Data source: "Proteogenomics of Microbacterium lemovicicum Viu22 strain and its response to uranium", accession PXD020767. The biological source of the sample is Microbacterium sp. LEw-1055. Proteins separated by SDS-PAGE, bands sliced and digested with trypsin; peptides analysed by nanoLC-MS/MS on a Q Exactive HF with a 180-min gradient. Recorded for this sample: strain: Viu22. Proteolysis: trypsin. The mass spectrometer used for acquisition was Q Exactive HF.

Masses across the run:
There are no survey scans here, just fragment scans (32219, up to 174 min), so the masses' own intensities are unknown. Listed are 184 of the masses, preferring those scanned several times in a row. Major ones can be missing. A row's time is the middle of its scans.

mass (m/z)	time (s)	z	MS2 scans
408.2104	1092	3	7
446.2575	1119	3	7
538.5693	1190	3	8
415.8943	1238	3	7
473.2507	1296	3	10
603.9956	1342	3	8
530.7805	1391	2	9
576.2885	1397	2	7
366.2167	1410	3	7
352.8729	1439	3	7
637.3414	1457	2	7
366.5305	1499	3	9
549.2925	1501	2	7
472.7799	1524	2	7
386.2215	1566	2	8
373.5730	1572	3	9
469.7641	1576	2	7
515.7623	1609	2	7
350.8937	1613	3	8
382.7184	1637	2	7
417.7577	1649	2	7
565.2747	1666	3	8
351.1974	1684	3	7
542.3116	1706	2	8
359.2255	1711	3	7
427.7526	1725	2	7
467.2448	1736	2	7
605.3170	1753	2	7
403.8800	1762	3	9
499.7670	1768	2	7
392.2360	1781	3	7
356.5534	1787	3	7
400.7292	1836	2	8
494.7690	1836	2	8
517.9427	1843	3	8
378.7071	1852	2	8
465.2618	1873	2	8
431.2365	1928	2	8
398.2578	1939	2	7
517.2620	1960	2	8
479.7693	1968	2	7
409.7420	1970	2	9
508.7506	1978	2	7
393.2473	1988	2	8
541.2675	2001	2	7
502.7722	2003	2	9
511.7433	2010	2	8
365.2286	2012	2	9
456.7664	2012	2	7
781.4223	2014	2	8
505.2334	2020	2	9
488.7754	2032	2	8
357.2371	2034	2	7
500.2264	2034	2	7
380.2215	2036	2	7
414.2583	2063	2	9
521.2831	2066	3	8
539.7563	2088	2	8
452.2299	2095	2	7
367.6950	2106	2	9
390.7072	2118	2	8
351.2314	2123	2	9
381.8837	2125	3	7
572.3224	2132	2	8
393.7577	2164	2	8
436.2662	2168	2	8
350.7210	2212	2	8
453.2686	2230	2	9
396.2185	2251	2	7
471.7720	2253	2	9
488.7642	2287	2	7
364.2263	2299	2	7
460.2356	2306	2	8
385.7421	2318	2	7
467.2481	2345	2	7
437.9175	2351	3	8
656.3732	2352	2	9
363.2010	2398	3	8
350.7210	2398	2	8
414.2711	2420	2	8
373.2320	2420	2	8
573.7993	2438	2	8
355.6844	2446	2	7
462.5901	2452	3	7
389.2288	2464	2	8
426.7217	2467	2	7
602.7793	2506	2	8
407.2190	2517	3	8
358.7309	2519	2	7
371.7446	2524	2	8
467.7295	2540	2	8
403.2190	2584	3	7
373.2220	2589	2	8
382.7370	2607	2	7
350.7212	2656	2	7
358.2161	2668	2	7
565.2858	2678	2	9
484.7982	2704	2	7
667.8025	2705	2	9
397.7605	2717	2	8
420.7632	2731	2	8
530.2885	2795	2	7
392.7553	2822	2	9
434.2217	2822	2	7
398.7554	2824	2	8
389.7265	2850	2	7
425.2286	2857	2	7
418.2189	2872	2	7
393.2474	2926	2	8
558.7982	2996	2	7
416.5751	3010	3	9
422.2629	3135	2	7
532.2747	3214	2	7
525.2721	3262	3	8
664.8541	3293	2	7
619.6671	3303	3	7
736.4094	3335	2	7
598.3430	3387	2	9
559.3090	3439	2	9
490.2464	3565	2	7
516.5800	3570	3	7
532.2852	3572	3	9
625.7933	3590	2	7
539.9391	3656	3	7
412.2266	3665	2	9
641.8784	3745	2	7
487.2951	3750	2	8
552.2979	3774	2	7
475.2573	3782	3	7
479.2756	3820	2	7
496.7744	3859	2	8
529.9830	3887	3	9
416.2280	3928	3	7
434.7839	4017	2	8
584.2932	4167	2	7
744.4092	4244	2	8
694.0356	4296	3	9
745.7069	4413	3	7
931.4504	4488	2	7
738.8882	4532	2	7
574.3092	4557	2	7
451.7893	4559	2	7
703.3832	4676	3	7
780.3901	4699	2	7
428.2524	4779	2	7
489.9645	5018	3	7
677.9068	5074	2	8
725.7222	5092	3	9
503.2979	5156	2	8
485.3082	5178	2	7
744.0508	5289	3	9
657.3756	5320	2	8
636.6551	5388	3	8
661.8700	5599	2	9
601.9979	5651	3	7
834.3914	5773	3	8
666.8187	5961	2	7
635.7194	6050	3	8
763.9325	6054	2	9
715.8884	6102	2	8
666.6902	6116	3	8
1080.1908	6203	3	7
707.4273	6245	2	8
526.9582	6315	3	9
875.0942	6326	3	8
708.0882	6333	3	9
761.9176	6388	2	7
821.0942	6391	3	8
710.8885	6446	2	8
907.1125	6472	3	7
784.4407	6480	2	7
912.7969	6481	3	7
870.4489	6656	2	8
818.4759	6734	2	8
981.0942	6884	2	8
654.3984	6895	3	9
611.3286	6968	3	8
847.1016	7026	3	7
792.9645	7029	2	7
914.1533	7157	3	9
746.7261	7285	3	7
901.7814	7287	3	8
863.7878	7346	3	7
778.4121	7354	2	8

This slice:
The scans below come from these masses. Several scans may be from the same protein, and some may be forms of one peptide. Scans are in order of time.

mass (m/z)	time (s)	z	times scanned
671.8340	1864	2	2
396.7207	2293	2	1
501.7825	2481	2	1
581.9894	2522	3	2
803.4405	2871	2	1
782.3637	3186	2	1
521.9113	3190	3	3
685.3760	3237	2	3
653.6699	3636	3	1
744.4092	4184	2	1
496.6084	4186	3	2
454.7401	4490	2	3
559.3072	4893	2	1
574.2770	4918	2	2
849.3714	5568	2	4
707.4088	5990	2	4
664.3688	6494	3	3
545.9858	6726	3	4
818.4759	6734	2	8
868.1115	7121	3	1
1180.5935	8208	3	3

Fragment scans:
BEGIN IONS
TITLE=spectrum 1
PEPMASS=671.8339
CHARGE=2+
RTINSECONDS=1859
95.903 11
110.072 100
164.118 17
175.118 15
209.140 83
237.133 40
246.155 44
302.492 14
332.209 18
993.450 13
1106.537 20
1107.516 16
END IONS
Leading candidate: HVISSLETDDAR [0.90]
Identified fragments: 110.072 -> immonium H, 175.118 -> y1, 209.140 -> a2, 237.133 -> b2, 246.155 -> y2, 332.209 -> b3-H2O, 993.450 -> y9, 1106.537 -> y10

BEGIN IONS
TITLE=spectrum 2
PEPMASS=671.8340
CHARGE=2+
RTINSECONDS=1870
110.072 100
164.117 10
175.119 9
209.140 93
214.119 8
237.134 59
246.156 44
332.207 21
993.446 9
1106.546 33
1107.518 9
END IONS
Same precursor as scan 1 and at about the same time. The peaks in common include scan 1's b2, y1, y2 and y9.
Leading candidate: HVISSLETDDAR [0.90]
Identified fragments: 110.072 -> immonium H, 175.119 -> y1, 209.140 -> a2, 237.134 -> b2, 246.156 -> y2, 332.207 -> b3-H2O, 993.446 -> y9

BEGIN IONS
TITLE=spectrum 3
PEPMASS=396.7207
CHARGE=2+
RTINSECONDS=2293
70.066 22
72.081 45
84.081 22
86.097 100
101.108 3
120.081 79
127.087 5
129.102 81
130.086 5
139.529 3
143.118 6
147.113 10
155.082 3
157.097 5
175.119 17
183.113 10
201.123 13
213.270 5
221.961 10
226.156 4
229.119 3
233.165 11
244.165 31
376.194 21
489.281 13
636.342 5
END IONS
Leading candidate: GVFLNSR [0.90]
Protein: Alpha/beta hydrolase (DC432_11190, A0A2T7WED2, Microbacterium testaceum)
Identified fragments: 72.081 -> immonium V, 86.097 -> immonium L/I, 120.081 -> immonium F, 129.102 -> a2, 157.097 -> b2, 175.119 -> y1, 376.194 -> y3, 489.281 -> y4, 636.342 -> y5

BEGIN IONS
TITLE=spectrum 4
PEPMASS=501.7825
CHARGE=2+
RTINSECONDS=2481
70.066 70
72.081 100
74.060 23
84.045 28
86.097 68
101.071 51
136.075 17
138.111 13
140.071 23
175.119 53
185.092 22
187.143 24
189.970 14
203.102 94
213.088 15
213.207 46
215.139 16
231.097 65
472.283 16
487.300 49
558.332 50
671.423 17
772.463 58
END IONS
Leading candidate: TETLAAQLR [0.99]
Identified fragments: 74.060 -> a1, 84.045 -> immonium E-H2O, 86.097 -> immonium L/I, 101.071 -> immonium Q, 175.119 -> y1, 187.143 -> internal TL-CO, 203.102 -> a2, 213.088 -> b2-H2O, 215.139 -> internal TL, 231.097 -> b2, 487.300 -> y4, 558.332 -> y5, 671.423 -> y6, 772.463 -> y7

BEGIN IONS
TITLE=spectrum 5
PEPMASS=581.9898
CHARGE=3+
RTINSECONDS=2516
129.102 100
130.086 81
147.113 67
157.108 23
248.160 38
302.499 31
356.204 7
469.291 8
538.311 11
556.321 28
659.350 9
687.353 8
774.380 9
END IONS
Leading candidate: RQAISMSINRPEITK [0.99]
Identified fragments: 129.102 -> y1-H2O, 130.086 -> y1-NH3, 147.113 -> y1, 248.160 -> y2, 356.204 -> b3, 469.291 -> b4, 538.311 -> b5-H2O, 556.321 -> b5, 687.353 -> b6, 774.380 -> b7

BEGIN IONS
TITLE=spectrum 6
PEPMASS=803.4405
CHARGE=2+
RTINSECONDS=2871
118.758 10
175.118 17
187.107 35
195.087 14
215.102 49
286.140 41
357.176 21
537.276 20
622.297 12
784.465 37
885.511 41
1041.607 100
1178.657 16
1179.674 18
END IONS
Leading candidate: DVAAAHGVTPTQAVLR [0.99]
Identified fragments: 175.118 -> y1, 187.107 -> a2, 195.087 -> internal HG, 215.102 -> b2, 286.140 -> b3, 357.176 -> b4, 622.297 -> b7, 784.465 -> y7, 885.511 -> y8, 1041.607 -> y10, 1178.657 -> y11

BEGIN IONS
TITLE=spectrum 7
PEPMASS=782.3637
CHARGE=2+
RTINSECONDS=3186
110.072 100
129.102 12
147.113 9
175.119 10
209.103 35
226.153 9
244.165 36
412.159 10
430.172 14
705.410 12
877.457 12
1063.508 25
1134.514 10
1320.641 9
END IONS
Leading candidate: EYHAADGDLQAAFR [0.90]
Identified fragments: 110.072 -> immonium H, 175.119 -> y1, 209.103 -> internal HA, 412.159 -> b3-H2O, 430.172 -> b3, 705.410 -> y6, 877.457 -> y8, 1063.508 -> y10

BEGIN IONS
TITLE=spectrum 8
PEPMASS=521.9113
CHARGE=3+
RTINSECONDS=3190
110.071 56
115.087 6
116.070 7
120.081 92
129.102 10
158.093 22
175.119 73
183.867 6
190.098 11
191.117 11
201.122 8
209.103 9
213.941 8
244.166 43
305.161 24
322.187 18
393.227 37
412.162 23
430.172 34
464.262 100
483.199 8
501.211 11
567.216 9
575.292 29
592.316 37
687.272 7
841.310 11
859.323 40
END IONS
Leading candidate: EYHAADGDLQAAFR [0.99]
Identified fragments: 110.071 -> immonium H, 120.081 -> immonium F, 158.093 -> y1-NH3, 175.119 -> y1, 209.103 -> internal HA, 305.161 -> y2-NH3, 322.187 -> y2, 393.227 -> y3, 412.162 -> b3-H2O, 430.172 -> b3, 464.262 -> y4, 483.199 -> b4-H2O, 501.211 -> b4, 575.292 -> y5-NH3, 592.316 -> y5, 687.272 -> b6, 841.310 -> b8-H2O, 859.323 -> b8

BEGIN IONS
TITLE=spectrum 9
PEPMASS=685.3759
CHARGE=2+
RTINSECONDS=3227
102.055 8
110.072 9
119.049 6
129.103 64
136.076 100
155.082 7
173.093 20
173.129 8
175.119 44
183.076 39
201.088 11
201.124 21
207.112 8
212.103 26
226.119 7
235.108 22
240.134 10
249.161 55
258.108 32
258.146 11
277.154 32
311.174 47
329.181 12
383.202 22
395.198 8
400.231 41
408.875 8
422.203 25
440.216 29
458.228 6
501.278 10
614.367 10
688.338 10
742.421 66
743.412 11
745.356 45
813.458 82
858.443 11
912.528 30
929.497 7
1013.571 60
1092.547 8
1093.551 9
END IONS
Leading candidate: EAGVTVAGALTPQR [0.99]
Identified fragments: 102.055 -> a1, 173.093 -> a2, 173.129 -> internal VT-CO, 175.119 -> y1, 183.076 -> b2-H2O, 201.088 -> b2, 201.124 -> internal VT, 226.119 -> internal PQ, 240.134 -> internal GVT-H2O, 258.108 -> b3, 258.146 -> internal GVT, 329.181 -> internal AGVT, 383.202 -> y3-NH3, 400.231 -> y3, 440.216 -> b5-H2O, 458.228 -> b5, 501.278 -> y4, 614.367 -> y5, 742.421 -> y7, 813.458 -> y8, 912.528 -> y9, 1013.571 -> y10

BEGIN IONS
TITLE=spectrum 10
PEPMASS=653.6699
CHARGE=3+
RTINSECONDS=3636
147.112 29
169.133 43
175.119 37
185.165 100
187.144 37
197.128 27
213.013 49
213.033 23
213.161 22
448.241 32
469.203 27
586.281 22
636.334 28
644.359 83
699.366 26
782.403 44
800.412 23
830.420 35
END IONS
Leading candidate: DGDKAVLTLSEGEPVTAEK [0.90]
Identified fragments: 147.112 -> y1, 169.133 -> internal PV-CO, 185.165 -> internal VL-CO, 197.128 -> internal PV, 213.161 -> internal VL, 448.241 -> y4, 469.203 -> b5-H2O, 586.281 -> b6, 644.359 -> y6, 699.366 -> b7, 782.403 -> b8-H2O, 800.412 -> b8, 830.420 -> y8

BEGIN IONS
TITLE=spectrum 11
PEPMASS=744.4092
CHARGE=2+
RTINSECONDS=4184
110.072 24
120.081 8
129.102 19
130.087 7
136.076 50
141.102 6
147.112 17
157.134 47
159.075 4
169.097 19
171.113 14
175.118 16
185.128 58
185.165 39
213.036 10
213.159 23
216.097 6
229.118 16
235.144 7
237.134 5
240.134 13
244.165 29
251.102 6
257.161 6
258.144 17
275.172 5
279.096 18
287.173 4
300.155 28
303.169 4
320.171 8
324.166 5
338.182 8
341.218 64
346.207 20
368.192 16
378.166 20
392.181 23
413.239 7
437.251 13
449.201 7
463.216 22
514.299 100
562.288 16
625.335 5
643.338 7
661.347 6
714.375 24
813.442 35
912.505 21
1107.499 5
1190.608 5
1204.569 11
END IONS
Leading candidate: IAIDYVVAEPAAQK [0.99]
Identified fragments: 129.102 -> y1-H2O, 130.087 -> y1-NH3, 136.076 -> immonium Y, 141.102 -> internal PA-CO, 147.112 -> y1, 157.134 -> a2, 169.097 -> internal PA, 171.113 -> internal VA, 185.128 -> b2, 229.118 -> internal ID, 240.134 -> internal PAA, 251.102 -> internal DY-CO, 257.161 -> y2-H2O, 258.144 -> y2-NH3, 275.172 -> y2, 279.096 -> internal DY, 300.155 -> internal AID, 346.207 -> y3, 368.192 -> internal PAAQ, 378.166 -> internal DYV, 392.181 -> internal IDY, 413.239 -> b4, 463.216 -> internal AIDY, 514.299 -> y5, 625.335 -> y6-H2O, 643.338 -> y6, 714.375 -> y7, 813.442 -> y8, 912.505 -> y9, 1190.608 -> y11

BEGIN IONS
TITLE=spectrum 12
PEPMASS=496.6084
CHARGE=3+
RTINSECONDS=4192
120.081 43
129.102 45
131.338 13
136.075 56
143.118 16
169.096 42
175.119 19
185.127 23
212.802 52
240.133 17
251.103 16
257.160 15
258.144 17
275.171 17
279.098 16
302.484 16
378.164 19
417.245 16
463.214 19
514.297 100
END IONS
The same neutral mass as scan 11, in a different charge state and at about the same time. Shared peaks include that scan's b2, y2 and y5.
Leading candidate: IAIDYVVAEPAAQK [0.90]
Identified fragments: 129.102 -> y1-H2O, 136.075 -> immonium Y, 185.127 -> b2, 240.133 -> internal PAA, 257.160 -> y2-H2O, 258.144 -> y2-NH3, 275.171 -> y2, 378.164 -> internal DYV, 417.245 -> y4, 514.297 -> y5

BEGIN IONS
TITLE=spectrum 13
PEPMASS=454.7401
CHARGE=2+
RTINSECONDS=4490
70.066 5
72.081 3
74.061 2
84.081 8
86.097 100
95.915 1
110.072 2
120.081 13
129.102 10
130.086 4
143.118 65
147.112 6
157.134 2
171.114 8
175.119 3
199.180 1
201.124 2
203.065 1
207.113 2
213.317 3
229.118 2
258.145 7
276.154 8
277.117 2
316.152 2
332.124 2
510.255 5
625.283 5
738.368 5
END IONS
Leading candidate: GLLDSFEK [0.99]
Protein: DUF2662 domain-containing protein (DC432_03940, A0A2T7WUU7, Microbacterium testaceum)
Identified fragments: 84.081 -> immonium K-NH3, 86.097 -> immonium L/I, 120.081 -> immonium F, 129.102 -> y1-H2O, 130.086 -> y1-NH3, 143.118 -> a2, 147.112 -> y1, 171.114 -> b2, 201.124 -> internal LD-CO, 203.065 -> internal DS, 229.118 -> internal LD, 258.145 -> y2-H2O, 276.154 -> y2, 277.117 -> internal FE, 316.152 -> internal LDS, 510.255 -> y4, 625.283 -> y5, 738.368 -> y6

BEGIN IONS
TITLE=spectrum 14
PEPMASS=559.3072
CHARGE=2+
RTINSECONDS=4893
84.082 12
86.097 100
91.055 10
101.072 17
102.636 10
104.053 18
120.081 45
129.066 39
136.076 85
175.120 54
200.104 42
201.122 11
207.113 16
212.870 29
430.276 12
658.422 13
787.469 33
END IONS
Leading candidate: GAAMESLLGIR [0.99]
Identified fragments: 86.097 -> immonium L/I, 101.072 -> a2, 104.053 -> immonium M, 129.066 -> b2, 175.120 -> y1, 200.104 -> b3, 201.122 -> internal SL, 658.422 -> y6, 787.469 -> y7

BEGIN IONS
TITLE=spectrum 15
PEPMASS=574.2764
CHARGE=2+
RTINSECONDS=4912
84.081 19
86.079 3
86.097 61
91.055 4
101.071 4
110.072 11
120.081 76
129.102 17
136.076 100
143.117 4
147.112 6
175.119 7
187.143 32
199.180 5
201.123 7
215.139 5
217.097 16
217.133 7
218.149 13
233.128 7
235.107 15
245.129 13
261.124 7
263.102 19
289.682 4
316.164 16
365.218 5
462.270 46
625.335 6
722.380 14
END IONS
Leading candidate: FDYPYPFAK [0.99]
Identified fragments: 84.081 -> immonium K-NH3, 120.081 -> immonium F, 129.102 -> y1-H2O, 136.076 -> immonium Y, 147.112 -> y1, 201.123 -> y2-NH3, 217.133 -> internal PF-CO, 218.149 -> y2, 233.128 -> internal YP-CO, 235.107 -> a2, 245.129 -> internal PF, 261.124 -> internal YP, 263.102 -> b2, 316.164 -> internal PFA, 365.218 -> y3, 462.270 -> y4, 625.335 -> y5, 722.380 -> y6

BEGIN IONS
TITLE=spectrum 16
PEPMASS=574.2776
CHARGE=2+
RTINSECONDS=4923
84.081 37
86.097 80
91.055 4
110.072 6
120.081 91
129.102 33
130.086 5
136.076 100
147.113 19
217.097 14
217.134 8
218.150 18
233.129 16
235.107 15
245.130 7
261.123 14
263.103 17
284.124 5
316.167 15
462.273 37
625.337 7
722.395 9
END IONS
Same precursor as scan 15 and at about the same time. Shared peaks include scan 15's b2, y1, y2, y4, y5 and y6.
Leading candidate: FDYPYPFAK [0.99]
Identified fragments: 84.081 -> immonium K-NH3, 120.081 -> immonium F, 129.102 -> y1-H2O, 130.086 -> y1-NH3, 136.076 -> immonium Y, 147.113 -> y1, 217.134 -> internal PF-CO, 218.150 -> y2, 233.129 -> internal YP-CO, 235.107 -> a2, 245.130 -> internal PF, 261.123 -> internal YP, 263.103 -> b2, 316.167 -> internal PFA, 462.273 -> y4, 625.337 -> y5, 722.395 -> y6

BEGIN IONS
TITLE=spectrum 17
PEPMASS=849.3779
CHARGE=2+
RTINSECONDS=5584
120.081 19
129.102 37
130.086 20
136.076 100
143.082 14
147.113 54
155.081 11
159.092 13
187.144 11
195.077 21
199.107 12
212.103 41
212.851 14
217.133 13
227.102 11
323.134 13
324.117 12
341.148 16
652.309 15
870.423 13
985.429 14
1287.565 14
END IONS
Leading candidate: NPEATAEAFDGDWFK [0.90]
Identified fragments: 120.081 -> immonium F, 129.102 -> y1-H2O, 130.086 -> y1-NH3, 147.113 -> y1, 159.092 -> immonium W, 195.077 -> b2-NH3, 199.107 -> internal PE-CO, 212.103 -> b2, 227.102 -> internal PE, 323.134 -> b3-H2O, 324.117 -> b3-NH3, 341.148 -> b3, 652.309 -> y5

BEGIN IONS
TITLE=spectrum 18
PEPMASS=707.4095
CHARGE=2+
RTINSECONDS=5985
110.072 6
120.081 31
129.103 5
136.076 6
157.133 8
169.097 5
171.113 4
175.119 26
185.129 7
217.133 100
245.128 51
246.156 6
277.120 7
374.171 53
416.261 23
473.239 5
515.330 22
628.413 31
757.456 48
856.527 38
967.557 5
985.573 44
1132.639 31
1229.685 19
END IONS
Leading candidate: LAPFEVEIVAVAR [0.99]
Identified fragments: 120.081 -> immonium F, 157.133 -> a2, 169.097 -> internal AP, 171.113 -> internal VA, 175.119 -> y1, 185.129 -> b2, 217.133 -> internal PF-CO, 245.128 -> internal PF, 246.156 -> y2, 277.120 -> internal FE, 374.171 -> internal PFE, 416.261 -> y4, 473.239 -> internal PFEV, 515.330 -> y5, 628.413 -> y6, 757.456 -> y7, 856.527 -> y8, 967.557 -> y9-H2O, 985.573 -> y9, 1132.639 -> y10, 1229.685 -> y11

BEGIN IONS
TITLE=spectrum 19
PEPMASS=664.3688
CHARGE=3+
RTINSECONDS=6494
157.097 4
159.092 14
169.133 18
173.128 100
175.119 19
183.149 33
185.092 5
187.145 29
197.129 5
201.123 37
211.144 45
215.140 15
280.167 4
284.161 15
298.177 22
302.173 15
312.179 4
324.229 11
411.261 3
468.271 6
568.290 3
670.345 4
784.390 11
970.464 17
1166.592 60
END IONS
Leading candidate: TVTLSPLLPVWNAMGVHR [0.99]
Identified fragments: 157.097 -> internal GV, 159.092 -> immonium W, 169.133 -> internal PV-CO, 173.128 -> a2, 175.119 -> y1, 183.149 -> internal PL-CO, 185.092 -> internal SP, 187.145 -> internal TL-CO, 197.129 -> internal PV, 201.123 -> b2, 211.144 -> internal PL, 215.140 -> internal TL, 280.167 -> internal LSP-H2O, 284.161 -> b3-H2O, 298.177 -> internal LSP, 302.173 -> b3, 312.179 -> y2, 324.229 -> internal PLL, 411.261 -> internal LSPL, 468.271 -> y4, 568.290 -> internal PVWNA, 670.345 -> y6, 784.390 -> y7, 970.464 -> y8, 1166.592 -> y10

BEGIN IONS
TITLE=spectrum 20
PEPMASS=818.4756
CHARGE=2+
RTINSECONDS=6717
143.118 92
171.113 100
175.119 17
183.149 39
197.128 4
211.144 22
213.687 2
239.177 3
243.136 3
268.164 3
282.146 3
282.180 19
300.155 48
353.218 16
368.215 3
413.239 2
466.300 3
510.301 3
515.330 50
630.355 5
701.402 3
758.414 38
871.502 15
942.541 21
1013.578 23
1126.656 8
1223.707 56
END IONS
Leading candidate: GLELPIAALGADGALVR [0.99]
Identified fragments: 143.118 -> a2, 171.113 -> b2, 175.119 -> y1, 183.149 -> internal LP-CO, 211.144 -> internal LP, 243.136 -> internal LE, 282.146 -> b3-H2O, 282.180 -> internal PIA, 300.155 -> b3, 353.218 -> internal PIAA, 413.239 -> b4, 466.300 -> internal PIAAL, 510.301 -> b5, 515.330 -> y5, 630.355 -> y6, 701.402 -> y7, 758.414 -> y8, 871.502 -> y9, 942.541 -> y10, 1013.578 -> y11, 1126.656 -> y12, 1223.707 -> y13

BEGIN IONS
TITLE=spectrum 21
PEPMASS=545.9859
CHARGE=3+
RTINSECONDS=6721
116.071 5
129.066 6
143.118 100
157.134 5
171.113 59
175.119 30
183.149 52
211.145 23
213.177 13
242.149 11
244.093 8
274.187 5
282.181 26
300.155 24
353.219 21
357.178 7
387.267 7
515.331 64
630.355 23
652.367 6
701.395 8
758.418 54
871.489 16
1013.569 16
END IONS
The same neutral mass as scan 20, in a different charge state and at about the same time. Recurring here: scan 20's b3, y1, y5, y6, y7, y8, y9 and y11.
Leading candidate: GLELPIAALGADGALVR [0.99]
Identified fragments: 129.066 -> internal GA, 143.118 -> a2, 171.113 -> b2, 175.119 -> y1, 183.149 -> internal LP-CO, 211.145 -> internal LP, 242.149 -> internal ALG, 244.093 -> internal GAD, 274.187 -> y2, 282.181 -> internal PIA, 300.155 -> b3, 353.219 -> internal PIAA, 357.178 -> internal LGAD, 387.267 -> y3, 515.331 -> y5, 630.355 -> y6, 701.395 -> y7, 758.418 -> y8, 871.489 -> y9, 1013.569 -> y11

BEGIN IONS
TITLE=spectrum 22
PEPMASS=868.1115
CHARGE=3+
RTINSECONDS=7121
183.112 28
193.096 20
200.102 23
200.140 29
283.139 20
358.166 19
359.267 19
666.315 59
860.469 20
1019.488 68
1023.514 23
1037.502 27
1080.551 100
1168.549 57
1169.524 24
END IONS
Leading candidate: HIGTDAAAQATMLAAVGYASVDELVK [0.60]
Identified fragments: 200.102 -> internal AQ, 359.267 -> y3, 666.315 -> b7, 860.469 -> y8, 1019.488 -> b11-H2O, 1037.502 -> b11, 1080.551 -> y10, 1168.549 -> b12

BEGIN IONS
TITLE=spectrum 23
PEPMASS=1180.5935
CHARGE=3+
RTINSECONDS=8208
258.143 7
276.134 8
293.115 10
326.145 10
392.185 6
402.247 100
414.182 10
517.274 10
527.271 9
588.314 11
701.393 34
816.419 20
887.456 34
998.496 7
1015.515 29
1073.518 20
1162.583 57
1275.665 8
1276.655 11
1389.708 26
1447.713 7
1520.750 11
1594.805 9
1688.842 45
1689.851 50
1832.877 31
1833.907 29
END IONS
Leading candidate: DLYEKPNNVFVAGFIGSPAMNLFQADLADGGIR [0.99]
Identified fragments: 258.143 -> internal EK, 276.134 -> internal FQ, 293.115 -> internal YE, 326.145 -> internal PNN, 392.185 -> b3, 402.247 -> y4, 414.182 -> internal PAMN, 517.274 -> y5, 588.314 -> y6, 701.393 -> y7, 816.419 -> y8, 887.456 -> y9, 998.496 -> y10-NH3, 1015.515 -> y10, 1073.518 -> b9, 1162.583 -> y11, 1275.665 -> y12, 1389.708 -> y13, 1447.713 -> b13, 1520.750 -> y14, 1688.842 -> y16, 1689.851 -> b15-H2O, 1832.877 -> y18, 1833.907 -> b17-H2O

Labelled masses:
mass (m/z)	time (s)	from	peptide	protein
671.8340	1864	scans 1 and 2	HVISSLETDDAR	-
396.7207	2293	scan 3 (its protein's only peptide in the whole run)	GVFLNSR	Alpha/beta hydrolase (A0A2T7WED2) (rests on one peptide)
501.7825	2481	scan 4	TETLAAQLR	-
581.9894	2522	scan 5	RQAISMSINRPEITK	-
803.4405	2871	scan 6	DVAAAHGVTPTQAVLR	-
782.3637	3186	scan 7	EYHAADGDLQAAFR	-
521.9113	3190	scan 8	EYHAADGDLQAAFR	-
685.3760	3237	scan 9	EAGVTVAGALTPQR	-
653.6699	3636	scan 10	DGDKAVLTLSEGEPVTAEK	-
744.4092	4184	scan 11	IAIDYVVAEPAAQK	-
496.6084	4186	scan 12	IAIDYVVAEPAAQK	-
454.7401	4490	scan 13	GLLDSFEK	DUF2662 domain-containing protein (A0A2T7WUU7)
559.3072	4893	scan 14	GAAMESLLGIR	-
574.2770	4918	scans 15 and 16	FDYPYPFAK	-
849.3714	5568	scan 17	NPEATAEAFDGDWFK	-
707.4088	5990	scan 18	LAPFEVEIVAVAR	-
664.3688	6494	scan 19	TVTLSPLLPVWNAMGVHR	-
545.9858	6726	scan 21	GLELPIAALGADGALVR	-
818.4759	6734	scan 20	GLELPIAALGADGALVR	-
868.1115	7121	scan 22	HIGTDAAAQATMLAAVGYASVDELVK (uncertain)	-
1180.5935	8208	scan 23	DLYEKPNNVFVAGFIGSPAMNLFQADLADGGIR	-